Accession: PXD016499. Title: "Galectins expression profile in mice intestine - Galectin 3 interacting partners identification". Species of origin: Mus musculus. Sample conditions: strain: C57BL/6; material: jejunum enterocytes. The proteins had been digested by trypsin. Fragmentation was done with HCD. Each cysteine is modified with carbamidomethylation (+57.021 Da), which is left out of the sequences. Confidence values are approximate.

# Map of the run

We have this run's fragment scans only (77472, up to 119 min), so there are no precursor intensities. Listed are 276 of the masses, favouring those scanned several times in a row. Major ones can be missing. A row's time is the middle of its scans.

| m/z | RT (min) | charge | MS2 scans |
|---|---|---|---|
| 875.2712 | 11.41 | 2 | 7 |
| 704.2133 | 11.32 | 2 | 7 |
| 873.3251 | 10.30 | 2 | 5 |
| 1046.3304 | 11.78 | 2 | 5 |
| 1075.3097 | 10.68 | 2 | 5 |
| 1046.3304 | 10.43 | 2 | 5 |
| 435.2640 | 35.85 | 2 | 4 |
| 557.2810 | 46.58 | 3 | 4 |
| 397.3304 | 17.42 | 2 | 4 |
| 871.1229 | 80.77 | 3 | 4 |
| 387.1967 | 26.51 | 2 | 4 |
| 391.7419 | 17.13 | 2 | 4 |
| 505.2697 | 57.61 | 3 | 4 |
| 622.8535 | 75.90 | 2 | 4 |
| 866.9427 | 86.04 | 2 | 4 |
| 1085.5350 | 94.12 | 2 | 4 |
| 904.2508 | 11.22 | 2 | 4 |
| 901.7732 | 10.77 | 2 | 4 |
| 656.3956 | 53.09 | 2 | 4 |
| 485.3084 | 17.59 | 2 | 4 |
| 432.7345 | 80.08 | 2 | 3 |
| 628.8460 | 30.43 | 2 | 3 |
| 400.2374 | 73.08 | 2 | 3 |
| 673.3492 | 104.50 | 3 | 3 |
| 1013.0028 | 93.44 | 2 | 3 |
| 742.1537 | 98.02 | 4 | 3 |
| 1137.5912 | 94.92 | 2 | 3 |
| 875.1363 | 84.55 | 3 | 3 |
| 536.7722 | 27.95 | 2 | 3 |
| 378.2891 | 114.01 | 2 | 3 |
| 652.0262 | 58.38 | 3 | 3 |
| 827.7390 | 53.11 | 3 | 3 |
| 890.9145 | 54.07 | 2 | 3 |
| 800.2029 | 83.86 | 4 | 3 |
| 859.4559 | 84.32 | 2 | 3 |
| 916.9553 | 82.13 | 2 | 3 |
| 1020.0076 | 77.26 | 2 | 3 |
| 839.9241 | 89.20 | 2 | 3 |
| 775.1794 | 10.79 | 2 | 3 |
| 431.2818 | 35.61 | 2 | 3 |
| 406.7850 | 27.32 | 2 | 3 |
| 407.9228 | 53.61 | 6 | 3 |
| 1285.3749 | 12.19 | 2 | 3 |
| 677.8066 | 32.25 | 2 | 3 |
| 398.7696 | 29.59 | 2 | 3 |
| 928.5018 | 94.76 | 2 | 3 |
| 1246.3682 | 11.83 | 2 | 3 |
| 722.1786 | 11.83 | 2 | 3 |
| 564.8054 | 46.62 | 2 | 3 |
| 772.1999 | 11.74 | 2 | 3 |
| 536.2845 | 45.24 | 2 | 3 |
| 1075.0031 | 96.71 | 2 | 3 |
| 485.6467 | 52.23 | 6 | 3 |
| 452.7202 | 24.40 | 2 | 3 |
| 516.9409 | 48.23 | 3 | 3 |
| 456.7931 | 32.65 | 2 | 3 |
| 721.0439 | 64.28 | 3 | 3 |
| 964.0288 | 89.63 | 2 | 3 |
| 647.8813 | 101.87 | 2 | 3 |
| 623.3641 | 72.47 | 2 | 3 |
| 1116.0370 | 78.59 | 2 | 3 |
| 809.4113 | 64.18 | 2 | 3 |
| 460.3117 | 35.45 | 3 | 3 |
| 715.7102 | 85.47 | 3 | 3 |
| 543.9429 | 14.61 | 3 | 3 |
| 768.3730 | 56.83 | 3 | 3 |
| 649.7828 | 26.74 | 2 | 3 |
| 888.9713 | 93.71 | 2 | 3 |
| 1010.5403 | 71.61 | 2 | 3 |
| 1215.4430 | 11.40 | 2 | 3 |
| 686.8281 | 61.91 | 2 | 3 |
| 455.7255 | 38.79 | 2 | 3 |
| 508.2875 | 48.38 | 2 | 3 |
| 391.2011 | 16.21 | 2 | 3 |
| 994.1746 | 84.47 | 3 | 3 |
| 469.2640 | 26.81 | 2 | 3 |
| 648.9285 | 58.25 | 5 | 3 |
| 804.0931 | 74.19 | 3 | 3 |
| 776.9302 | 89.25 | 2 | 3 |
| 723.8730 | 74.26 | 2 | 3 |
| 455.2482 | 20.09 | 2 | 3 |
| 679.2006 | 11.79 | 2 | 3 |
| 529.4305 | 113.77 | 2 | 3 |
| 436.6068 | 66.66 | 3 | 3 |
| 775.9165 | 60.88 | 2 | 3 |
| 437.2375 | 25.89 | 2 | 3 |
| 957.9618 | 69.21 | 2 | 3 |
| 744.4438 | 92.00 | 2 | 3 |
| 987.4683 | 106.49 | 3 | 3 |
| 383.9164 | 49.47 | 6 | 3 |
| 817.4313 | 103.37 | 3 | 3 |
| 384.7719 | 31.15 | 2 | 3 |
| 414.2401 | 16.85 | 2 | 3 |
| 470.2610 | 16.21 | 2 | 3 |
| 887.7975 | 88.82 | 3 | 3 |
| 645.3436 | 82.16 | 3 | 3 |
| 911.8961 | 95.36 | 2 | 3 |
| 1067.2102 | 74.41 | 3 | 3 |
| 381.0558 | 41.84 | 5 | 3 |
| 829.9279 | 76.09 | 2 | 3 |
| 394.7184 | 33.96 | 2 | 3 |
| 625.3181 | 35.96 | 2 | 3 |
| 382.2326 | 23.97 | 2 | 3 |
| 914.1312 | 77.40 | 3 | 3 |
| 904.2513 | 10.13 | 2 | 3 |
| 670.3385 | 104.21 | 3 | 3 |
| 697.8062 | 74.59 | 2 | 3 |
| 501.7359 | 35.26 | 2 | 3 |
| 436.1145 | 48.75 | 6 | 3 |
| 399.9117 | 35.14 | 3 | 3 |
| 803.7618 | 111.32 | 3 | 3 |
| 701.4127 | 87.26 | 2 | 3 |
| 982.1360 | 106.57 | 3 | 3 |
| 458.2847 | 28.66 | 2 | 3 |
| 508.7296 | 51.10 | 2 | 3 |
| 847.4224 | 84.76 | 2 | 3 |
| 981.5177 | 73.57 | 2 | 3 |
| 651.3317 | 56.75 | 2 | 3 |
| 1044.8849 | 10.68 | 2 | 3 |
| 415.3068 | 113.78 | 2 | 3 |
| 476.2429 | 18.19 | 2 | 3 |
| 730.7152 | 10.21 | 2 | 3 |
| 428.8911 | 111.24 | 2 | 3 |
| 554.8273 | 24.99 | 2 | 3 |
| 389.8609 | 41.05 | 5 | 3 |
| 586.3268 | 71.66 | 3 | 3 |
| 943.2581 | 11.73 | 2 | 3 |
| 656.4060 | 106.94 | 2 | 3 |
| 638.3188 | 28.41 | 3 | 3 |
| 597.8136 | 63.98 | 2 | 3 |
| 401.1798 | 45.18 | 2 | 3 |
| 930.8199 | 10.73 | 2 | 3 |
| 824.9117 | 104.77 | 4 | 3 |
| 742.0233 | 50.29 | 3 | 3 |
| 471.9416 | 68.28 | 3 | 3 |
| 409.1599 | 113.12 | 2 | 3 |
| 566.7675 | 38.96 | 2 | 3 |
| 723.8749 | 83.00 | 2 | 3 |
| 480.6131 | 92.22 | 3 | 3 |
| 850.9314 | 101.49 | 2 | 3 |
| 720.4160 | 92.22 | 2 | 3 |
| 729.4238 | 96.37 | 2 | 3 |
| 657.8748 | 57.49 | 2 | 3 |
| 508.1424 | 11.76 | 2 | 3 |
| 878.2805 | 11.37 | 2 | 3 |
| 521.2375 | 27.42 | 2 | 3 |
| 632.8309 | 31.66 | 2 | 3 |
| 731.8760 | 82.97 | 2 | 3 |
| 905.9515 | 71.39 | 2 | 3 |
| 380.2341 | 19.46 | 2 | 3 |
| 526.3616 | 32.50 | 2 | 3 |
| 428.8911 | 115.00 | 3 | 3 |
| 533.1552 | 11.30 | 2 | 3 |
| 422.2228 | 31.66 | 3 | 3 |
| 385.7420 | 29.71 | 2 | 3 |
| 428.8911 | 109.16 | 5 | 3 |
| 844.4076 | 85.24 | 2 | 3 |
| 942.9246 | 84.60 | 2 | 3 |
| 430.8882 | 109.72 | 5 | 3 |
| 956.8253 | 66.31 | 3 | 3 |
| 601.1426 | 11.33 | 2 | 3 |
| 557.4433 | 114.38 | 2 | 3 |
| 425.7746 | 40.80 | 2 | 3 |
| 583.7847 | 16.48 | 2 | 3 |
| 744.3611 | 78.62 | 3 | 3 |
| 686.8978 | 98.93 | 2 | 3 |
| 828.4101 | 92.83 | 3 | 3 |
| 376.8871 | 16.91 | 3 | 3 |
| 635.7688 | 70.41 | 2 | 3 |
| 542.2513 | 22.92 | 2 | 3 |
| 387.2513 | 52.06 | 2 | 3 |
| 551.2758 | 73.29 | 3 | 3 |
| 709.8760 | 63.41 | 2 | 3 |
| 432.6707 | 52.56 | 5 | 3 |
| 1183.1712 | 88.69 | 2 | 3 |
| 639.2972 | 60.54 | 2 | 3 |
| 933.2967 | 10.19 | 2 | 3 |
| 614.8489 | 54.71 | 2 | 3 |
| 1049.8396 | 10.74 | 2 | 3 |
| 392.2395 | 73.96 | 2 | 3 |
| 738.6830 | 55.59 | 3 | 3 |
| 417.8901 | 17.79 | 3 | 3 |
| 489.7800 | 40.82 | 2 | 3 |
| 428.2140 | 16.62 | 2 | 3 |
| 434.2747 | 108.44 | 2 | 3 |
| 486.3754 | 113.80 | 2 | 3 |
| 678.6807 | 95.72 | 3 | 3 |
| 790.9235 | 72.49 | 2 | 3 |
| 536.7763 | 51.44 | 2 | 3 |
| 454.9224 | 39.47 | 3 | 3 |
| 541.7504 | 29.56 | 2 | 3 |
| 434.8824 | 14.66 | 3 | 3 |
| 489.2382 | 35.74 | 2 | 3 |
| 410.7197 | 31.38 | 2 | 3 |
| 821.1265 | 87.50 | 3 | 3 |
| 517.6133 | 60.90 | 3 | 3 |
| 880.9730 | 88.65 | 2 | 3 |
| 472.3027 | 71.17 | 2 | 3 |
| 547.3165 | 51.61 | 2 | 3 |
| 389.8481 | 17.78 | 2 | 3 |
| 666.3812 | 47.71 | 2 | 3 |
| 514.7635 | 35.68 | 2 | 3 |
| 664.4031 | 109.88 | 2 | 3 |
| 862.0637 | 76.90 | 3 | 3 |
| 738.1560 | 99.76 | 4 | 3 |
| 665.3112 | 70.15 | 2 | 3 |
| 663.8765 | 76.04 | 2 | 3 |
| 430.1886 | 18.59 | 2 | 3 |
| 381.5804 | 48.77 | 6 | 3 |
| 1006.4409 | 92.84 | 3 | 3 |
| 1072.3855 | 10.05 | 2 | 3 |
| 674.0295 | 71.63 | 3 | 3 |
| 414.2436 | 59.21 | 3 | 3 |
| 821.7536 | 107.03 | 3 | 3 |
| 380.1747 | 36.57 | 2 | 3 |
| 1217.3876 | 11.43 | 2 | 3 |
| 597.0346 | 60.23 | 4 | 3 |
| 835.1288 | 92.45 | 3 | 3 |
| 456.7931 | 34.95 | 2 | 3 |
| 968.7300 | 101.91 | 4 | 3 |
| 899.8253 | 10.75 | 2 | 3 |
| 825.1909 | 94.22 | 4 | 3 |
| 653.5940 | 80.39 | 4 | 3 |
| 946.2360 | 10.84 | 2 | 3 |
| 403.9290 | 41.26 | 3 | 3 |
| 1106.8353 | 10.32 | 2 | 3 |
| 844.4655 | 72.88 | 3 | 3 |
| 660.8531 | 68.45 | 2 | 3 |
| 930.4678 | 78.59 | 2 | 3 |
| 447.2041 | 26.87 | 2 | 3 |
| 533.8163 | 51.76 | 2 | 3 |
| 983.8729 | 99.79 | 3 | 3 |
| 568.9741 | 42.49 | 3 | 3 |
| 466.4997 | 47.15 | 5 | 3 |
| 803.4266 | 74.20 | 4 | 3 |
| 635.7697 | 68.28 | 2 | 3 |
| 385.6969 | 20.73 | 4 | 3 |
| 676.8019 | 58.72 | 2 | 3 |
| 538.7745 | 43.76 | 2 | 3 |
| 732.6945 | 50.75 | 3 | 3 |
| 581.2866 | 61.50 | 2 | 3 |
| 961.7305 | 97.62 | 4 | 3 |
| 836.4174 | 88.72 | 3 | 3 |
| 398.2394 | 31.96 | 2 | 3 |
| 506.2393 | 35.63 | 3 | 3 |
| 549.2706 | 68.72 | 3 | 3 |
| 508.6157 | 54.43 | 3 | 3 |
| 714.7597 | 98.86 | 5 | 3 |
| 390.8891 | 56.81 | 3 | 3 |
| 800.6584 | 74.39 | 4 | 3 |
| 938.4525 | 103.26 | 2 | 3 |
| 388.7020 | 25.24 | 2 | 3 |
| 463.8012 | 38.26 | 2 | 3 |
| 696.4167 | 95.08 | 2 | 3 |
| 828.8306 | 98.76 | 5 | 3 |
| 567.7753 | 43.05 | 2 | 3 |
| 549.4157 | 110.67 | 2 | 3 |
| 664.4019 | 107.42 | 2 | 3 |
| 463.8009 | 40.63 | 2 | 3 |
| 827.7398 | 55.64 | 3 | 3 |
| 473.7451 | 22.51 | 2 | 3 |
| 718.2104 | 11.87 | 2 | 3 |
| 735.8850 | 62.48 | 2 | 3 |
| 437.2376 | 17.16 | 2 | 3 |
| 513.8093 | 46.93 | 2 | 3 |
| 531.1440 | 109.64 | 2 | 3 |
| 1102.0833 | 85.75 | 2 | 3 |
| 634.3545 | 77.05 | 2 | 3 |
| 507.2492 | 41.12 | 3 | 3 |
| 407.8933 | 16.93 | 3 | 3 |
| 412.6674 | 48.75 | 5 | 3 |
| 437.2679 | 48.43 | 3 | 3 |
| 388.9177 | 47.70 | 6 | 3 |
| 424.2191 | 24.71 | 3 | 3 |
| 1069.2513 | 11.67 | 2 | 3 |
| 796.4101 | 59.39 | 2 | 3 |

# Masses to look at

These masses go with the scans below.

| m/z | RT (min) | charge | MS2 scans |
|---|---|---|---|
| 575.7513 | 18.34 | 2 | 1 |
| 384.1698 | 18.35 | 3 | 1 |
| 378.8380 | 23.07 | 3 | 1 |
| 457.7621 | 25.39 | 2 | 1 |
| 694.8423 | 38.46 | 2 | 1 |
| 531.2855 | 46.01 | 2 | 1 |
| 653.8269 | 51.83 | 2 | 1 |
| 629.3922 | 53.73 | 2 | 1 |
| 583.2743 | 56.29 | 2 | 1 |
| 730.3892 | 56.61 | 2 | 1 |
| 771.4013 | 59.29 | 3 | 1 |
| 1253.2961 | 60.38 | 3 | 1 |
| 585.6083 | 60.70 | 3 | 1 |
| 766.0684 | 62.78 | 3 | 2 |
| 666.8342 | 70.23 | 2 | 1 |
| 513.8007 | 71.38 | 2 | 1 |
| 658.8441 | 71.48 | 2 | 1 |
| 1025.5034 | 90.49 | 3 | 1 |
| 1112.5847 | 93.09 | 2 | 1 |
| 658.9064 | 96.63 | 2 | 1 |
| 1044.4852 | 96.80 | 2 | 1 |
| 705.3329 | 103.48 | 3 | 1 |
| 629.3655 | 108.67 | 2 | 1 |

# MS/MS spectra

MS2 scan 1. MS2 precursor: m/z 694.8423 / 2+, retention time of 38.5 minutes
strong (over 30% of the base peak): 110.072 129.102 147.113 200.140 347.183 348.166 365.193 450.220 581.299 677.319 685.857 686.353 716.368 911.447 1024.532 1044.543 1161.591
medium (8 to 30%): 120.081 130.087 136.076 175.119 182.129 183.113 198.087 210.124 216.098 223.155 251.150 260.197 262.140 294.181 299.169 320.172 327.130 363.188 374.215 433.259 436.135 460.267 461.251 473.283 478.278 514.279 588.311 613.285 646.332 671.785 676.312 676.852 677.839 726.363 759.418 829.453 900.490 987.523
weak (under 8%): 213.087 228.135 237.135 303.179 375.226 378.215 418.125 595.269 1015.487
Marked peaks: y1 +R (175.119) | y2 +Q (303.179) | y3 +A (374.215) | y4 +V (473.283) | y5 +D (588.311) | y6 +Q (716.368) | y7 +L (829.453) | y8 +A (900.490) | y9 +S (987.523) | y10 +G (1044.543) | b3 +GGT (216.098) | b3-H2O (198.087) | b4-H2O (327.130)
Potential peptides:
#1 GGTEGSALQDVAQR: 0.99

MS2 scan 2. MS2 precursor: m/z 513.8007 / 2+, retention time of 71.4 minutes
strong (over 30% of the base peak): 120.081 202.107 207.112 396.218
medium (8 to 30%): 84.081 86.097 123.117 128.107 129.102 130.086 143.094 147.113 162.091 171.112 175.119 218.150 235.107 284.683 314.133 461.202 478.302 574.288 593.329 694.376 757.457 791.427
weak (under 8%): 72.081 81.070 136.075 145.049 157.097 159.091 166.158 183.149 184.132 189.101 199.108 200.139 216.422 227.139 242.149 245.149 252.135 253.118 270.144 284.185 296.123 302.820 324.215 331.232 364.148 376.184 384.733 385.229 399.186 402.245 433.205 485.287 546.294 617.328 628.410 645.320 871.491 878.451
Marked peaks: y1 +R (175.119) | y3 +QV (402.245) | y5 +IL (628.410) | y6 +E (757.457) | y7 +N (871.491) | b2 +(+42.01)-LN (270.144) | b3 +E (399.186) | b2-H2O (252.135) | b2-NH3 (253.118) | a1 (128.107) | a2 (242.149) | Imm-V (72.081) | Imm-L/I (86.097)
Potential peptides:
#1 (+42.01)-LNEILQVR: 0.40
#2 another sequence or form: 0.60

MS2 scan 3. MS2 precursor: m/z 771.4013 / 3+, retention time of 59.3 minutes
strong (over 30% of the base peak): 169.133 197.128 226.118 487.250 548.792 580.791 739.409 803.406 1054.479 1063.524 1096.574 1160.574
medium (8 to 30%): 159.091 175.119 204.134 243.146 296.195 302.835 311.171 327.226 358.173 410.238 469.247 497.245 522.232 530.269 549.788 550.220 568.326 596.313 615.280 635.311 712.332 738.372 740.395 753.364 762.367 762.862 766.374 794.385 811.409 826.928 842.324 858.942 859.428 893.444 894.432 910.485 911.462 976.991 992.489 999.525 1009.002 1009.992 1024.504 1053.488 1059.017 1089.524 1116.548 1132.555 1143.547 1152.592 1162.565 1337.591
Marked peaks: y5 (522.232) | y6 +L (635.311) | y8 +PA (803.406) | y10 +PY (1063.524) | y11 +P (1160.574) | y11++ (580.791) | y16++ (858.942) | y18++ +NW (1009.002) | y20+++ +PV (738.372) | b2 +VP (197.128) | b3 +V (296.195) | b4 +N (410.238) | b5 +W (596.313) | b7 +SQ (811.409) | b8 +V (910.485) | b9 +N (1024.504) | y8-CH4SO (739.409) | y10-CH4SO (999.525) | y11-CH4SO (1096.574) | y11-NH3 (1143.547) | y11-CH4SO++ (548.792) | b7-NH3 (794.385) | b8-NH3 (893.444) | a2 (169.133) | a5 (568.326) | int. NK (243.146) | int. PVN (311.171) | int. PPY (358.173) | Imm-W (159.091)
Potential peptides:
#1 VPVNWSQVNKPPYPALGGNM(+15.99)K: 0.99

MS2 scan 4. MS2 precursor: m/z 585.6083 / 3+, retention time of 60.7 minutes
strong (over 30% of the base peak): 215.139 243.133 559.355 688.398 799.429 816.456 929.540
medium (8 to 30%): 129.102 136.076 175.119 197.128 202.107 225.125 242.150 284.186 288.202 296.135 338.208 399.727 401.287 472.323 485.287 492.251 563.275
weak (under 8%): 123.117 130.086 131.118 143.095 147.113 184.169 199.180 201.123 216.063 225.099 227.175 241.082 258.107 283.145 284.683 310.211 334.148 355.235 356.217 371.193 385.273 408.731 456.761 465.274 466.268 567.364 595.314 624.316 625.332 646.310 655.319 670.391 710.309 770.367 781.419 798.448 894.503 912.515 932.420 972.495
Marked peaks: y1 +R (175.119) | y4 +AWM (563.275) | y5 +M(+15.99) (710.309) | b2 +LS (201.123) | b8 (932.420) | y5-CH4SO (646.310)
Potential peptides:
#1 LSEKETEDLM(+15.99)AWMR: 0.90

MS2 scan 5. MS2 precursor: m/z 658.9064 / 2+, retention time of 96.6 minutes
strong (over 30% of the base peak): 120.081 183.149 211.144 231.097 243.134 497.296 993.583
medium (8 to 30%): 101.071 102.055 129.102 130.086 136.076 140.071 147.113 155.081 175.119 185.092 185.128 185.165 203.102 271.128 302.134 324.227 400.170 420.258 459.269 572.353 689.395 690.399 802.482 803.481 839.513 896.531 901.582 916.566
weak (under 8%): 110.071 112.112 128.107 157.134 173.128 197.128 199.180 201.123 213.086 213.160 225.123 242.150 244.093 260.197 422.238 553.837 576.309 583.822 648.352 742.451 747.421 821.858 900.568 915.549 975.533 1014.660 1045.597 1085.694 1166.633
Marked peaks: y1 +R (175.119) | y4 +GLN (459.269) | y5 +L (572.353) | y7 +GL (742.451) | y8 +P (839.513) | y8++ (420.258) | y9 +G (896.531) | y10 +P (993.583) | y10++ (497.296) | y11++ +L (553.837) | b2 +(+26.02)-LA (211.144) | b3 +L (324.227) | a1 (112.112) | a2 (183.149) | int. PG (155.081) | int. AL-CO (157.134) | int. AL (185.128) | int. PGPGL (422.238)
Potential peptides:
#1 (+26.02)-LALPGPGLLGLNR: 0.80
#2 another sequence or form: 0.20

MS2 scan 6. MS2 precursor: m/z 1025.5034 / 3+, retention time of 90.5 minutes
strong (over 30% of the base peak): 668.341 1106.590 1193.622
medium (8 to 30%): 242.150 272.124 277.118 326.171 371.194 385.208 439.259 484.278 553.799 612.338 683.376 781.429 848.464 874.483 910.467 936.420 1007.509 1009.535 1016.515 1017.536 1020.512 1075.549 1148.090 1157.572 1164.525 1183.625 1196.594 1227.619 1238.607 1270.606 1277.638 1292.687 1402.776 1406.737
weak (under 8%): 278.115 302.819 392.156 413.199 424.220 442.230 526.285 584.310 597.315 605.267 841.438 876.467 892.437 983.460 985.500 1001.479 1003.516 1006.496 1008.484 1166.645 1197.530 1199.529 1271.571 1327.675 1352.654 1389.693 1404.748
Marked peaks: y4 (424.220) | y6 +PF (668.341) | y7 +L (781.429) | y8 +E (910.467) | y9 +V (1009.535) | y10 +P (1106.590) | y10++ (553.799) | y11 +S (1193.622) | y11++ (597.315) | y12 +V (1292.687) | y13 +N (1406.737) | y24++ (1352.654) | b3 +VAA (242.150) | b4 +E (371.194) | b5 +L (484.278) | b6 +Q (612.338) | b7 +A (683.376) | b9 +GT (841.438) | b10 +C (1001.479) | b11 +Y (1164.525) | b12 +I (1277.638) | y13-NH3 (1389.693) | b10-H2O (983.460) | int. AAE (272.124) | int. NY (278.115) | int. PVE (326.171) | int. AAEL (385.208) | int. NNY (392.156) | int. PVEL (439.259) | int. AELQ (442.230)
Potential peptides:
#1 VAAELQAGTCYINNYNVSPVELPFGGYK: 0.99

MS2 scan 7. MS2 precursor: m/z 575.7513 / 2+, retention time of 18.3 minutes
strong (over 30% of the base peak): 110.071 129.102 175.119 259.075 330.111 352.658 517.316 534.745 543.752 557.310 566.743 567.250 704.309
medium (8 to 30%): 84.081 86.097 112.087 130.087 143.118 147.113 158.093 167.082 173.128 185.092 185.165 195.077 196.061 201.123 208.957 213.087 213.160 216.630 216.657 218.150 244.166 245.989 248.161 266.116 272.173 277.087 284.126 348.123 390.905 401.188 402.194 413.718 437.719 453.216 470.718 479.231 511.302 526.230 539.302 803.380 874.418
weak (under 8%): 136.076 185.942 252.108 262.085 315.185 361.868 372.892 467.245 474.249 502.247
Marked peaks: y1 +R (175.119) | y3 +YD (453.216) | y4 +N (567.250) | y4++ (284.126) | y5 +H (704.309) | y5++ (352.658) | y6 +V (803.380) | y6++ (402.194) | y7 +A (874.418) | y7++ (437.719) | b2 +EM(+15.99) (277.087) | b3 +A (348.123) | y1-NH3 (158.093) | b2-CH4SO (213.087) | b2-H2O (259.075) | b3-H2O (330.111) | precursor-CH4SO++ (543.752) | precursor-H2O++ (566.743) | int. HN (252.108) | Imm-H (110.071) | Imm-R-NH3 (112.087) | Imm-Y (136.076)
Potential peptides:
#1 EM(+15.99)AVHNYDR: 0.99

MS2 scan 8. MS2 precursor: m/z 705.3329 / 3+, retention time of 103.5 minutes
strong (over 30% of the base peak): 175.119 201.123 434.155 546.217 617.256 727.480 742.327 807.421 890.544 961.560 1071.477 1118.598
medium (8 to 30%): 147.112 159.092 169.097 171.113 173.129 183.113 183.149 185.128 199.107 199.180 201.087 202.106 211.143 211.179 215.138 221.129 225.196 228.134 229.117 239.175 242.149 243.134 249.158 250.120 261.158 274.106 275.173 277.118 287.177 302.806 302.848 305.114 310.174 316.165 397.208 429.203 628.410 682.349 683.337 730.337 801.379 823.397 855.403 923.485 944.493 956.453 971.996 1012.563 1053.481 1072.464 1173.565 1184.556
Marked peaks: y1 +K (147.112) | y2 +Y (310.174) | y3 +S (397.208) | y3++ (199.107) | y6 +SEE (742.327) | y7 +L (855.403) | y8 +T (956.453) | y9 +D (1071.477) | y10 +L (1184.556) | b2 +(+26.02)-AA (169.097) | b3 +F (316.165) | b5 +DD (546.217) | b6 +A (617.256) | b7 +I (730.337) | b8 +A (801.379) | y9-H2O (1053.481)
Potential peptides:
#1 (+26.02)-AAFDDAIAELDTLSEESYK: 0.90

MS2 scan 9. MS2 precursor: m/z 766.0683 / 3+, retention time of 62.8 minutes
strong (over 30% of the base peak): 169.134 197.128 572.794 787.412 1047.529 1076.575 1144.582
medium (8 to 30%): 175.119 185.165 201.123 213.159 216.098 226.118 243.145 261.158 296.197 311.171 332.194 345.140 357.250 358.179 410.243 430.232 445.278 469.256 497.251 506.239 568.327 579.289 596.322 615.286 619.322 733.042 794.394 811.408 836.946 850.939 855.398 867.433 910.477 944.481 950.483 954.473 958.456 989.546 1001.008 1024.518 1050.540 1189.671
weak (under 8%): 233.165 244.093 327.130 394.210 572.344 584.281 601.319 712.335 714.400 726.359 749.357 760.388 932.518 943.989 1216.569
Compared with scan 3, the neutral mass is about 16.00 Da lighter. The peaks in common include scan 3's b2, b3, b4, b5, b7, b8 and b9. Shifted by that mass: scan 3's y5 to 506.239, y6 to 619.322, y8 to 787.412, y10 to 1047.529, y11 to 1144.582.
Marked peaks: y5 (506.239) | y6 +L (619.322) | y8 +PA (787.412) | y8++ (394.210) | y9 +Y (950.483) | y10 +P (1047.529) | y11 +P (1144.582) | y11++ (572.794) | y16++ (850.939) | y17++ +W (943.989) | y18++ +N (1001.008) | y19++ +V (1050.540) | y20+++ +P (733.042) | b2 +VP (197.128) | b3 +V (296.197) | b4 +N (410.243) | b5 +W (596.322) | b7 +SQ (811.408) | b8 +V (910.477) | b9 +N (1024.518) | b5-NH3 (579.289) | b18-NH3++ (944.481) | a2 (169.134) | a5 (568.327) | precursor-NH3+++ (760.388) | int. SQ (216.098) | int. NK (243.145) | int. PVN (311.171) | int. PPY (358.179) | int. PVNW (497.251) | int. PVNWS (584.281)
Potential peptides:
#1 VPVNWSQVNKPPYPALGGNMK: 0.98
Likely co-fragmented peptide: ENVHVFEVEGNSDELDEPIK, 3+, precursor 767.03. Ions: b2 (244.093) | y3 (357.250) | y5 (601.319) | y6 (714.400) | b6 (726.359) | b7 (855.398) | b8 (954.473) | y11 (1216.569)

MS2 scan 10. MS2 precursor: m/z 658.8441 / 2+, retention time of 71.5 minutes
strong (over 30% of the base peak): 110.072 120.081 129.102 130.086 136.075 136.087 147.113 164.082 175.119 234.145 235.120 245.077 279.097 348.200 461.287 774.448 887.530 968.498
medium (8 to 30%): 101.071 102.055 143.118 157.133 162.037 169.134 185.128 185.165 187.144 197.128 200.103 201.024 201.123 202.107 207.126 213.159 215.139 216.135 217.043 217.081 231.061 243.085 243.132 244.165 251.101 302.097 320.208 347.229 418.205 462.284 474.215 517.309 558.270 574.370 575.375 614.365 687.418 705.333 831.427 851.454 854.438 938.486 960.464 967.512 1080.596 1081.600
Marked peaks: y1 +R (175.119) | y5 (517.309) | y7 +GL (687.418) | y8 +S (774.448) | y9 +L (887.530) | b2 +DD (231.061) | b3 +A (302.097) | Imm-Q (101.071)
Potential peptides:
#1 DDAQLSGLASALR: 0.90

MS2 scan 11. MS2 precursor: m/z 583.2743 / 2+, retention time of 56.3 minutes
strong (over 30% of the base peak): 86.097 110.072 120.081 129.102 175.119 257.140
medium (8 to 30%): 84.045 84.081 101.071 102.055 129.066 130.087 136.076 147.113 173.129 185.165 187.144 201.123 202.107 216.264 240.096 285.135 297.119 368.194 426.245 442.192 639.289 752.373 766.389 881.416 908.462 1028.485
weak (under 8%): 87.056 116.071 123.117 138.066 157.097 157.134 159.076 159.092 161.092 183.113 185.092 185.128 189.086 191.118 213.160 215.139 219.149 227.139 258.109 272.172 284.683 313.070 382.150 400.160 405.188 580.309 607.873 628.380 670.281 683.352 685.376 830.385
Marked peaks: y1 +R (175.119) | y4 +LYE (580.309) | y5 +W (766.389) | y6 +D (881.416) | y7 +F (1028.485) | b2 +HF (285.135) | b3 +D (400.160) | b3-H2O (382.150) | a2 (257.140) | Imm-E-H2O (84.045) | Imm-L/I (86.097) | Imm-E (102.055) | Imm-H (110.072) | Imm-F (120.081) | Imm-Y (136.076) | Imm-W (159.092)
Potential peptides:
#1 HFDWLYER: 0.99

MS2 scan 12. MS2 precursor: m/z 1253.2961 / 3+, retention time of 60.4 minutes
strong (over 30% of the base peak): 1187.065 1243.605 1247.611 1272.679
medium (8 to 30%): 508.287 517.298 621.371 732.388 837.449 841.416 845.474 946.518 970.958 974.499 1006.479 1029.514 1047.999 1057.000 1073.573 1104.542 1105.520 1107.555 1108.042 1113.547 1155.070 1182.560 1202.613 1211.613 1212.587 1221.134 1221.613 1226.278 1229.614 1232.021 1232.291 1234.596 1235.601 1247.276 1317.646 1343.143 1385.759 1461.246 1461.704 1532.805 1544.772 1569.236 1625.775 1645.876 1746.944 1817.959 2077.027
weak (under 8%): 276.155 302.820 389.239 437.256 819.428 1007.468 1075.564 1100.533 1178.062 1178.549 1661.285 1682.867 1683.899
Marked peaks: y2 +EK (276.155) | y3 +I (389.239) | y5 +GA (517.298) | y7 +SQ (732.388) | y8 +I (845.474) | y9 +T (946.518) | y12 +PTQ (1272.679) | y13 +L (1385.759) | y14 +M(+15.99) (1532.805) | y15 +L (1645.876) | y16 +T (1746.944) | y17 +A (1817.959) | y20 +SGD (2077.027) | y21++ +H (1107.555) | y24++ +AGV (1221.134) | y26++ +ED (1343.143) | y30++ (1569.236) | y31++ +I (1625.775) | b4 (437.256) | b5 +A (508.287) | b6 +I (621.371) | b8 +SE (837.449) | b9 +H (974.499) | b10 +V (1073.573) | b11 +E (1202.613) | b12 +D (1317.646) | b15 +AGV (1544.772) | b16++ +H (841.416) | b19++ +SGD (970.958) | b20++ +A (1006.479) | b21++ +T (1057.000) | b22++ +L (1113.547) | b23++ +M(+15.99) (1187.065) | b24++ +L (1243.605) | y21-CH4SO++ (1075.564) | y24-NH3++ (1212.587) | b8-H2O (819.428) | b21-H2O++ (1047.999) | b22-H2O++ (1104.542) | b23-H2O++ (1178.062) | b24-H2O++ (1234.596) | precursor-H2O+++ (1247.276) | precursor-NH3+++ (1247.611)
Potential peptides:
#1 VISHAISEHVEDAGVHSGDATLM(+15.99)LPTQTISQGAIEK: 0.99

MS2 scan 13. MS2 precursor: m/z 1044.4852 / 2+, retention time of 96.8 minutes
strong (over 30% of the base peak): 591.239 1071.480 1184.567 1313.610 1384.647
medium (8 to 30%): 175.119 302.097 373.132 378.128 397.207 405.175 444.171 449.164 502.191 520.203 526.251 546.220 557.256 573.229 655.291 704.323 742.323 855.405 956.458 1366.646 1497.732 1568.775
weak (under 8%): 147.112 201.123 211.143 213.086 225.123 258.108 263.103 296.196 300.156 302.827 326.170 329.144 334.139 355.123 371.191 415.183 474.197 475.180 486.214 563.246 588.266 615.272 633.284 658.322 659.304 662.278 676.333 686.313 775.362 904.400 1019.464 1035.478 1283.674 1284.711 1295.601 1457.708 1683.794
Compared with scan 8, this peptide measures about 26.02 Da lighter. Recurring here: that scan's y1, y3, y6, y7, y8, y9 and y10. Shifted by that mass: that scan's b5 to 520.203, b6 to 591.239, b7 to 704.323, b8 to 775.362.
Marked peaks: y1 +K (147.112) | y3 +SY (397.207) | y4 +E (526.251) | y5 +E (655.291) | y6 +S (742.323) | y7 +L (855.405) | y8 +T (956.458) | y9 +D (1071.480) | y10 +L (1184.567) | y11 +E (1313.610) | y12 +A (1384.647) | y13 +I (1497.732) | y14 +A (1568.775) | y15 +D (1683.794) | b4 (405.175) | b5 +D (520.203) | b6 +A (591.239) | b7 +I (704.323) | b8 +A (775.362) | b9 +E (904.400) | y11-H2O (1295.601) | y12-H2O (1366.646) | b5-H2O (502.191) | b6-H2O (573.229) | b7-H2O (686.313) | a6 (563.246) | a7 (676.333) | precursor-H2O++ (1035.478) | int. LS (201.123) | int. FD (263.103) | int. DAI (300.156) | int. DDA (302.097) | int. AFD (334.139) | int. DAIA (371.191) | int. FDD (378.128) | int. DDAI (415.183) | int. AFDD (449.164)
Potential peptides:
#1 AAFDDAIAELDTLSEESYK: 0.99

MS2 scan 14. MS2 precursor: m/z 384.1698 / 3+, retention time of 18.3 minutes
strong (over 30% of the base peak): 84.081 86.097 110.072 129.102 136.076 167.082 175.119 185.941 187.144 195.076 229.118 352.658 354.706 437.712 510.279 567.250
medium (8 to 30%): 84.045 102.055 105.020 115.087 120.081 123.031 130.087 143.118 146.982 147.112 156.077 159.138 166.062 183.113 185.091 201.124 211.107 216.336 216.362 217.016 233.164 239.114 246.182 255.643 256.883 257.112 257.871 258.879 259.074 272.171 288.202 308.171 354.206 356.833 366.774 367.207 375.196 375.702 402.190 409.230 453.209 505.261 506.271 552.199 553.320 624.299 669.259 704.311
Same neutral mass as scan 7, at another charge and at about the same time. Recurring here: that scan's y1, y3, y4, y5, y5++, y6++ and y7++.
Marked peaks: y1 +R (175.119) | y3 +YD (453.209) | y4 +N (567.250) | y5 +H (704.311) | y5++ (352.658) | y6++ +V (402.190) | y7++ +A (437.712) | b2-H2O (259.074) | a1 (102.055) | int. AVH (308.171) | Imm-E-H2O (84.045) | Imm-H (110.072) | Imm-Y (136.076)
Potential peptides:
#1 EM(+15.99)AVHNYDR: 0.99

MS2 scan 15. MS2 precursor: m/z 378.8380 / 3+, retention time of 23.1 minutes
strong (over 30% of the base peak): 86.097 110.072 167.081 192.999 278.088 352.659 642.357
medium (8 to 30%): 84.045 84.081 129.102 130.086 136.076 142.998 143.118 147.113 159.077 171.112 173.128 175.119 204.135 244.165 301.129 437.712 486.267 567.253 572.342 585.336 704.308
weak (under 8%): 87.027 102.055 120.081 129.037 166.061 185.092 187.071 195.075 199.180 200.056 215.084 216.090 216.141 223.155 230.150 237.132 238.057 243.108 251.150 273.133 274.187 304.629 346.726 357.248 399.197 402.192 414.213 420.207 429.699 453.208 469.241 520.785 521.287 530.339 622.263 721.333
Relative to scan 14, the neutral mass is about 16.00 Da lighter. Recurring here: that scan's y1, y3, y4, y5, y5++, y6++ and y7++.
Marked peaks: y1 +R (175.119) | y3 +YD (453.208) | y4 +N (567.253) | y5 +H (704.308) | y5++ (352.659) | y6++ +V (402.192) | y7++ +A (437.712) | a1 (102.055) | Imm-E-H2O (84.045) | Imm-H (110.072) | Imm-Y (136.076)
Potential peptides:
#1 EMAVHNYDR: 0.99

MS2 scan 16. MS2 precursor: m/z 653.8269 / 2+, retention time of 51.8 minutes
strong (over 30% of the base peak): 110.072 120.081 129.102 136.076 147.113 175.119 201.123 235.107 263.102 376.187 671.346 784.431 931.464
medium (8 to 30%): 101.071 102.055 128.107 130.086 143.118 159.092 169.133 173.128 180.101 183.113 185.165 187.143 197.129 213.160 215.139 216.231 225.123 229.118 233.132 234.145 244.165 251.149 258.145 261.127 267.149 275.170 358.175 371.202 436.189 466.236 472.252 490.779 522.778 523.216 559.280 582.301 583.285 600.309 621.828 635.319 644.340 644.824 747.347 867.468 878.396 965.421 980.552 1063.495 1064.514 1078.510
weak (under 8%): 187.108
Marked peaks: y1 +K (147.113) | y2 +S (234.145) | y3 +H (371.202) | y4 +T (472.252) | y5 +Q (600.309) | y6 +A (671.346) | y7 +L (784.431) | y8 +M(+15.99) (931.464) | y8++ (466.236) | y9++ +L (522.778) | b2 +DF (263.102) | b3 +L (376.187) | b4 +M(+15.99) (523.216) | y1-H2O (129.102) | y1-NH3 (130.086) | y5-H2O (582.301) | y5-NH3 (583.285) | y8-CH4SO (867.468) | y9-CH4SO (980.552) | y9-CH4SO++ (490.779) | b3-H2O (358.175) | a2 (235.107) | precursor-CH4SO++ (621.828) | precursor-H2O++ (644.824) | int. LM(+15.99)-CO (233.132) | int. LM(+15.99) (261.127) | Imm-Q (101.071) | Imm-H (110.072) | Imm-F (120.081)
Potential peptides:
#1 DFLM(+15.99)LAQTHSK: 0.99
Likely co-fragmented peptide: EVLSMDDEIQK, 2+, precursor 653.81. Ions: b2 (229.118) | y2 (275.170) | y6 (747.347) | y7 (878.396) | y8 (965.421) | y9 (1078.510)

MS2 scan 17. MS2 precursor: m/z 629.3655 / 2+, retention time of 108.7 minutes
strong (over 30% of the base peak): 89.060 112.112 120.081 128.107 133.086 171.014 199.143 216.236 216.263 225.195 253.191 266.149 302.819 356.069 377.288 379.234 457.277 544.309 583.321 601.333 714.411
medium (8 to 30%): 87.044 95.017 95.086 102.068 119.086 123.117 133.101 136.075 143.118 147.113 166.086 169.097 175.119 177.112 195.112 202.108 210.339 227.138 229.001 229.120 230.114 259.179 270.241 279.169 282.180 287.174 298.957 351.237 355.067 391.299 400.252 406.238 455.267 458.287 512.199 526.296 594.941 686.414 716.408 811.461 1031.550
Marked peaks: y1 +F (166.086) | y2 +L (279.169) | b2 +(+26.02)-LL (253.191) | b3 +F (400.252) | b4 +G (457.277) | b5 +S (544.309) | b6 +G (601.333) | b7 +L (714.411) | b8 +P (811.461) | b5-H2O (526.296) | b6-H2O (583.321) | a1 (112.112) | a2 (225.195) | a7 (686.414) | int. PPA (266.149) | int. PAL (282.180) | int. LPPA (379.234) | Imm-F (120.081)
Potential peptides:
#1 (+26.02)-LLFGSGLPPALF: 0.85
#2 another sequence or form: 0.15

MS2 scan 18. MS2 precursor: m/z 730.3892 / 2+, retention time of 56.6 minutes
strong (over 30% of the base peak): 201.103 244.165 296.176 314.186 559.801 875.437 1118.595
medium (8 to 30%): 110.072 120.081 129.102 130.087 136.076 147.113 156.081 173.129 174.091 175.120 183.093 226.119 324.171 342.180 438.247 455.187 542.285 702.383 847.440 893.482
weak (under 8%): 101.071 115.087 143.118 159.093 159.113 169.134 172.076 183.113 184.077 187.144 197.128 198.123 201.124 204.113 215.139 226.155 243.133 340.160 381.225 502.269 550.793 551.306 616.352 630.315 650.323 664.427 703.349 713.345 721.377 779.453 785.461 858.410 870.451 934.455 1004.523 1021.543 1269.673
Marked peaks: nothing assigned
Potential peptides: unidentified

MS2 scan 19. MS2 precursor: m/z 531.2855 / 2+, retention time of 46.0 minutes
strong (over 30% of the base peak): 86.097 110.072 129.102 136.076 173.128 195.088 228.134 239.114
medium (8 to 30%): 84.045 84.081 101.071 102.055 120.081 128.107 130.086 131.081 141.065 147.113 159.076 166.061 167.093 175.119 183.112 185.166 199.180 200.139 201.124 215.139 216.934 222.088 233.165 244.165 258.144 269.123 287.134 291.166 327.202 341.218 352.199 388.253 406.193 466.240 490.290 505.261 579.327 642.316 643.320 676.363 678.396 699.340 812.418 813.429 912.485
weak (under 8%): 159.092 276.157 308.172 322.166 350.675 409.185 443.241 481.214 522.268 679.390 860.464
Marked peaks: y1 +K (147.113) | y2 +E (276.157) | y4 +TI (490.290) | y5 +W (676.363) | b2 +GT (159.076) | b3 +Q (287.134) | y1-H2O (129.102) | y1-NH3 (130.086) | y2-H2O (258.144) | y7-H2O++ (443.241) | b2-H2O (141.065) | b3-H2O (269.123) | a2 (131.081) | Imm-E-H2O (84.045) | Imm-K-NH3 (84.081) | Imm-L/I (86.097) | Imm-Q (101.071) | Imm-E (102.055) | Imm-W (159.092)
Potential peptides:
#1 GTQVWTIEK: 0.99

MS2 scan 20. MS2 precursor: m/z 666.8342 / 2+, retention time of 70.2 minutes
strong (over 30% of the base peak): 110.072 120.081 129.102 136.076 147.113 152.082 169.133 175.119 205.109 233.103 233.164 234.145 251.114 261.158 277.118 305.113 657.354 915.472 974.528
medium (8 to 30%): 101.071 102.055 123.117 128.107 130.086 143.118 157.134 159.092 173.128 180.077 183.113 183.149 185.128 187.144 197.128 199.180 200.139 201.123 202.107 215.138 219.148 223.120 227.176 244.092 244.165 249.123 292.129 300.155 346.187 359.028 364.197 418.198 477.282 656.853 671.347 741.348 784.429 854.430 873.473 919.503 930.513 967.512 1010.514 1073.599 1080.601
Marked peaks: y1 +K (147.113) | y2 +S (234.145) | y6 (671.347) | y7 +L (784.429) | y8 +M (915.472) | b2 +(+42.01)-DF (305.113) | b3 +L (418.198) | y1-H2O (129.102) | y1-NH3 (130.086) | a2 (277.118) | Imm-Q (101.071) | Imm-H (110.072) | Imm-F (120.081)
Potential peptides:
#1 (+42.01)-DFLMLAQTHSK: 0.30
#2 another sequence or form: 0.70

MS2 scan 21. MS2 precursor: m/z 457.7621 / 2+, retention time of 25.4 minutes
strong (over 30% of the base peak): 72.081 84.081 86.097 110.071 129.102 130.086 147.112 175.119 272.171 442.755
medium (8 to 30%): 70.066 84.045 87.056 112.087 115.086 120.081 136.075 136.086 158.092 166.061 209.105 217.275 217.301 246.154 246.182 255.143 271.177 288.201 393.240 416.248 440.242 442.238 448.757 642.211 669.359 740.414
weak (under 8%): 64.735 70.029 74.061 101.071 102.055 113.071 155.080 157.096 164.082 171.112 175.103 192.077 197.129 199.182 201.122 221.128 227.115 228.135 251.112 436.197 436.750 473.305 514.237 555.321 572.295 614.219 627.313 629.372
Marked peaks: y1 +R (175.119) | y2 +L (288.201) | y5 +RQG (629.372) | b4 (442.238) | b6 +QG (627.313) | b7 +L (740.414) | y1-NH3 (158.092) | y2-NH3 (271.177) | a1 (74.061) | precursor-H2O++ (448.757) | Imm-P (70.066) | Imm-Q-NH3 (84.045) | Imm-L/I (86.097) | Imm-Q (101.071) | Imm-R-NH3 (112.087)
Potential peptides:
#1 TSPRQGLR: 0.40
#2 another sequence or form: 0.60

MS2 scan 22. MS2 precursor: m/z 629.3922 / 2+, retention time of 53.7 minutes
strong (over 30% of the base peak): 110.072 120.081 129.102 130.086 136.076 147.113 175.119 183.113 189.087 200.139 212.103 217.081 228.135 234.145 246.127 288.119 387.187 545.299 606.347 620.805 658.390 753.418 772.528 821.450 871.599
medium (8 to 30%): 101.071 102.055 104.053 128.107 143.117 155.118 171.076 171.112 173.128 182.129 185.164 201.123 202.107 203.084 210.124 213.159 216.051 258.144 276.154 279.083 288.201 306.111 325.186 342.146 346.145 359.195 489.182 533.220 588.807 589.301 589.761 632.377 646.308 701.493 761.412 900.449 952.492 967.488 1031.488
Marked peaks: y1 +K (147.113) | y6 (701.493) | y7 +A (772.528) | y8 +V (871.599) | b2 +SE (217.081) | b3 +A (288.119) | b4 +V (387.187) | y1-H2O (129.102) | y1-NH3 (130.086) | a2 (189.087) | a4 (359.195) | Imm-E (102.055)
Potential peptides:
#1 SEAVVAVLLTKK: 0.99
Likely co-fragmented peptide: QVMM(+15.99)FSATLSK, 2+, precursor 629.81. Ions: b2 (228.135) | y2 (234.145) | y6 (606.347) | y7 (753.418) | y8 (900.449) | y9 (1031.488)

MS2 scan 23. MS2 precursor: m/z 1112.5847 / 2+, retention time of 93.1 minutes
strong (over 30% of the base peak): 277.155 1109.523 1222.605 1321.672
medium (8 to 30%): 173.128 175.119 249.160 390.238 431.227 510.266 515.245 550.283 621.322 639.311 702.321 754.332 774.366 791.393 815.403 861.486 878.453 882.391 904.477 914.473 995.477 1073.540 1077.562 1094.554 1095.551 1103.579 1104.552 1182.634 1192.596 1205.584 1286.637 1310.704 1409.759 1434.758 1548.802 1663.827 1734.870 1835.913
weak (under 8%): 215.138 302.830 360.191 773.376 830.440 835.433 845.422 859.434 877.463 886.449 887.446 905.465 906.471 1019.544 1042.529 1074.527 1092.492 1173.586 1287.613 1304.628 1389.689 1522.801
Marked peaks: y6 (550.283) | y7 +A (621.322) | y12 (1182.634) | y13 +Q (1310.704) | y14 +V (1409.759) | b6 (702.321) | b7 +L (815.403) | b8 +V (914.473) | b9 +Q (1042.529) | b10 +Y (1205.584) | precursor-H2O++ (1103.579)
Potential peptides:
#1 TTSFQHLVQYLATIAGTSGTK: 0.90

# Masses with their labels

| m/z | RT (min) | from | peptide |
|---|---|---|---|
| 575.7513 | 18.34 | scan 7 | EM(+15.99)AVHNYDR |
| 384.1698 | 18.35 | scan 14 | EM(+15.99)AVHNYDR |
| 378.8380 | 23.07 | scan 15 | EMAVHNYDR |
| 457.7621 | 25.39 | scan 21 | TSPRQGLR (only a guess) |
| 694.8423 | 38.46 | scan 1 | GGTEGSALQDVAQR |
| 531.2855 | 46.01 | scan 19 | GTQVWTIEK |
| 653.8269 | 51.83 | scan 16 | DFLM(+15.99)LAQTHSK |
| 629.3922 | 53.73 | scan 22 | SEAVVAVLLTKK |
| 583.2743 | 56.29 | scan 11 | HFDWLYER |
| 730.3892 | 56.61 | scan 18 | no label |
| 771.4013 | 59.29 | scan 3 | VPVNWSQVNKPPYPALGGNM(+15.99)K |
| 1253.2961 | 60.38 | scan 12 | VISHAISEHVEDAGVHSGDATLM(+15.99)LPTQTISQGAIEK |
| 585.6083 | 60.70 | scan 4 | LSEKETEDLM(+15.99)AWMR |
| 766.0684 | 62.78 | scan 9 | VPVNWSQVNKPPYPALGGNMK |
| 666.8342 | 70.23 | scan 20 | (+42.01)-DFLMLAQTHSK (only a guess) |
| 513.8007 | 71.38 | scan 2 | (+42.01)-LNEILQVR (only a guess) |
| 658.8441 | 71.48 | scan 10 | DDAQLSGLASALR |
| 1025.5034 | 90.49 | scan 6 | VAAELQAGTCYINNYNVSPVELPFGGYK |
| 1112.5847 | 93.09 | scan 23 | TTSFQHLVQYLATIAGTSGTK |
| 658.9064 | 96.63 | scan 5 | (+26.02)-LALPGPGLLGLNR (uncertain) |
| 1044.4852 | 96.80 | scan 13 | AAFDDAIAELDTLSEESYK |
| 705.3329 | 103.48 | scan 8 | (+26.02)-AAFDDAIAELDTLSEESYK |
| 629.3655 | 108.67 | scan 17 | (+26.02)-LLFGSGLPPALF |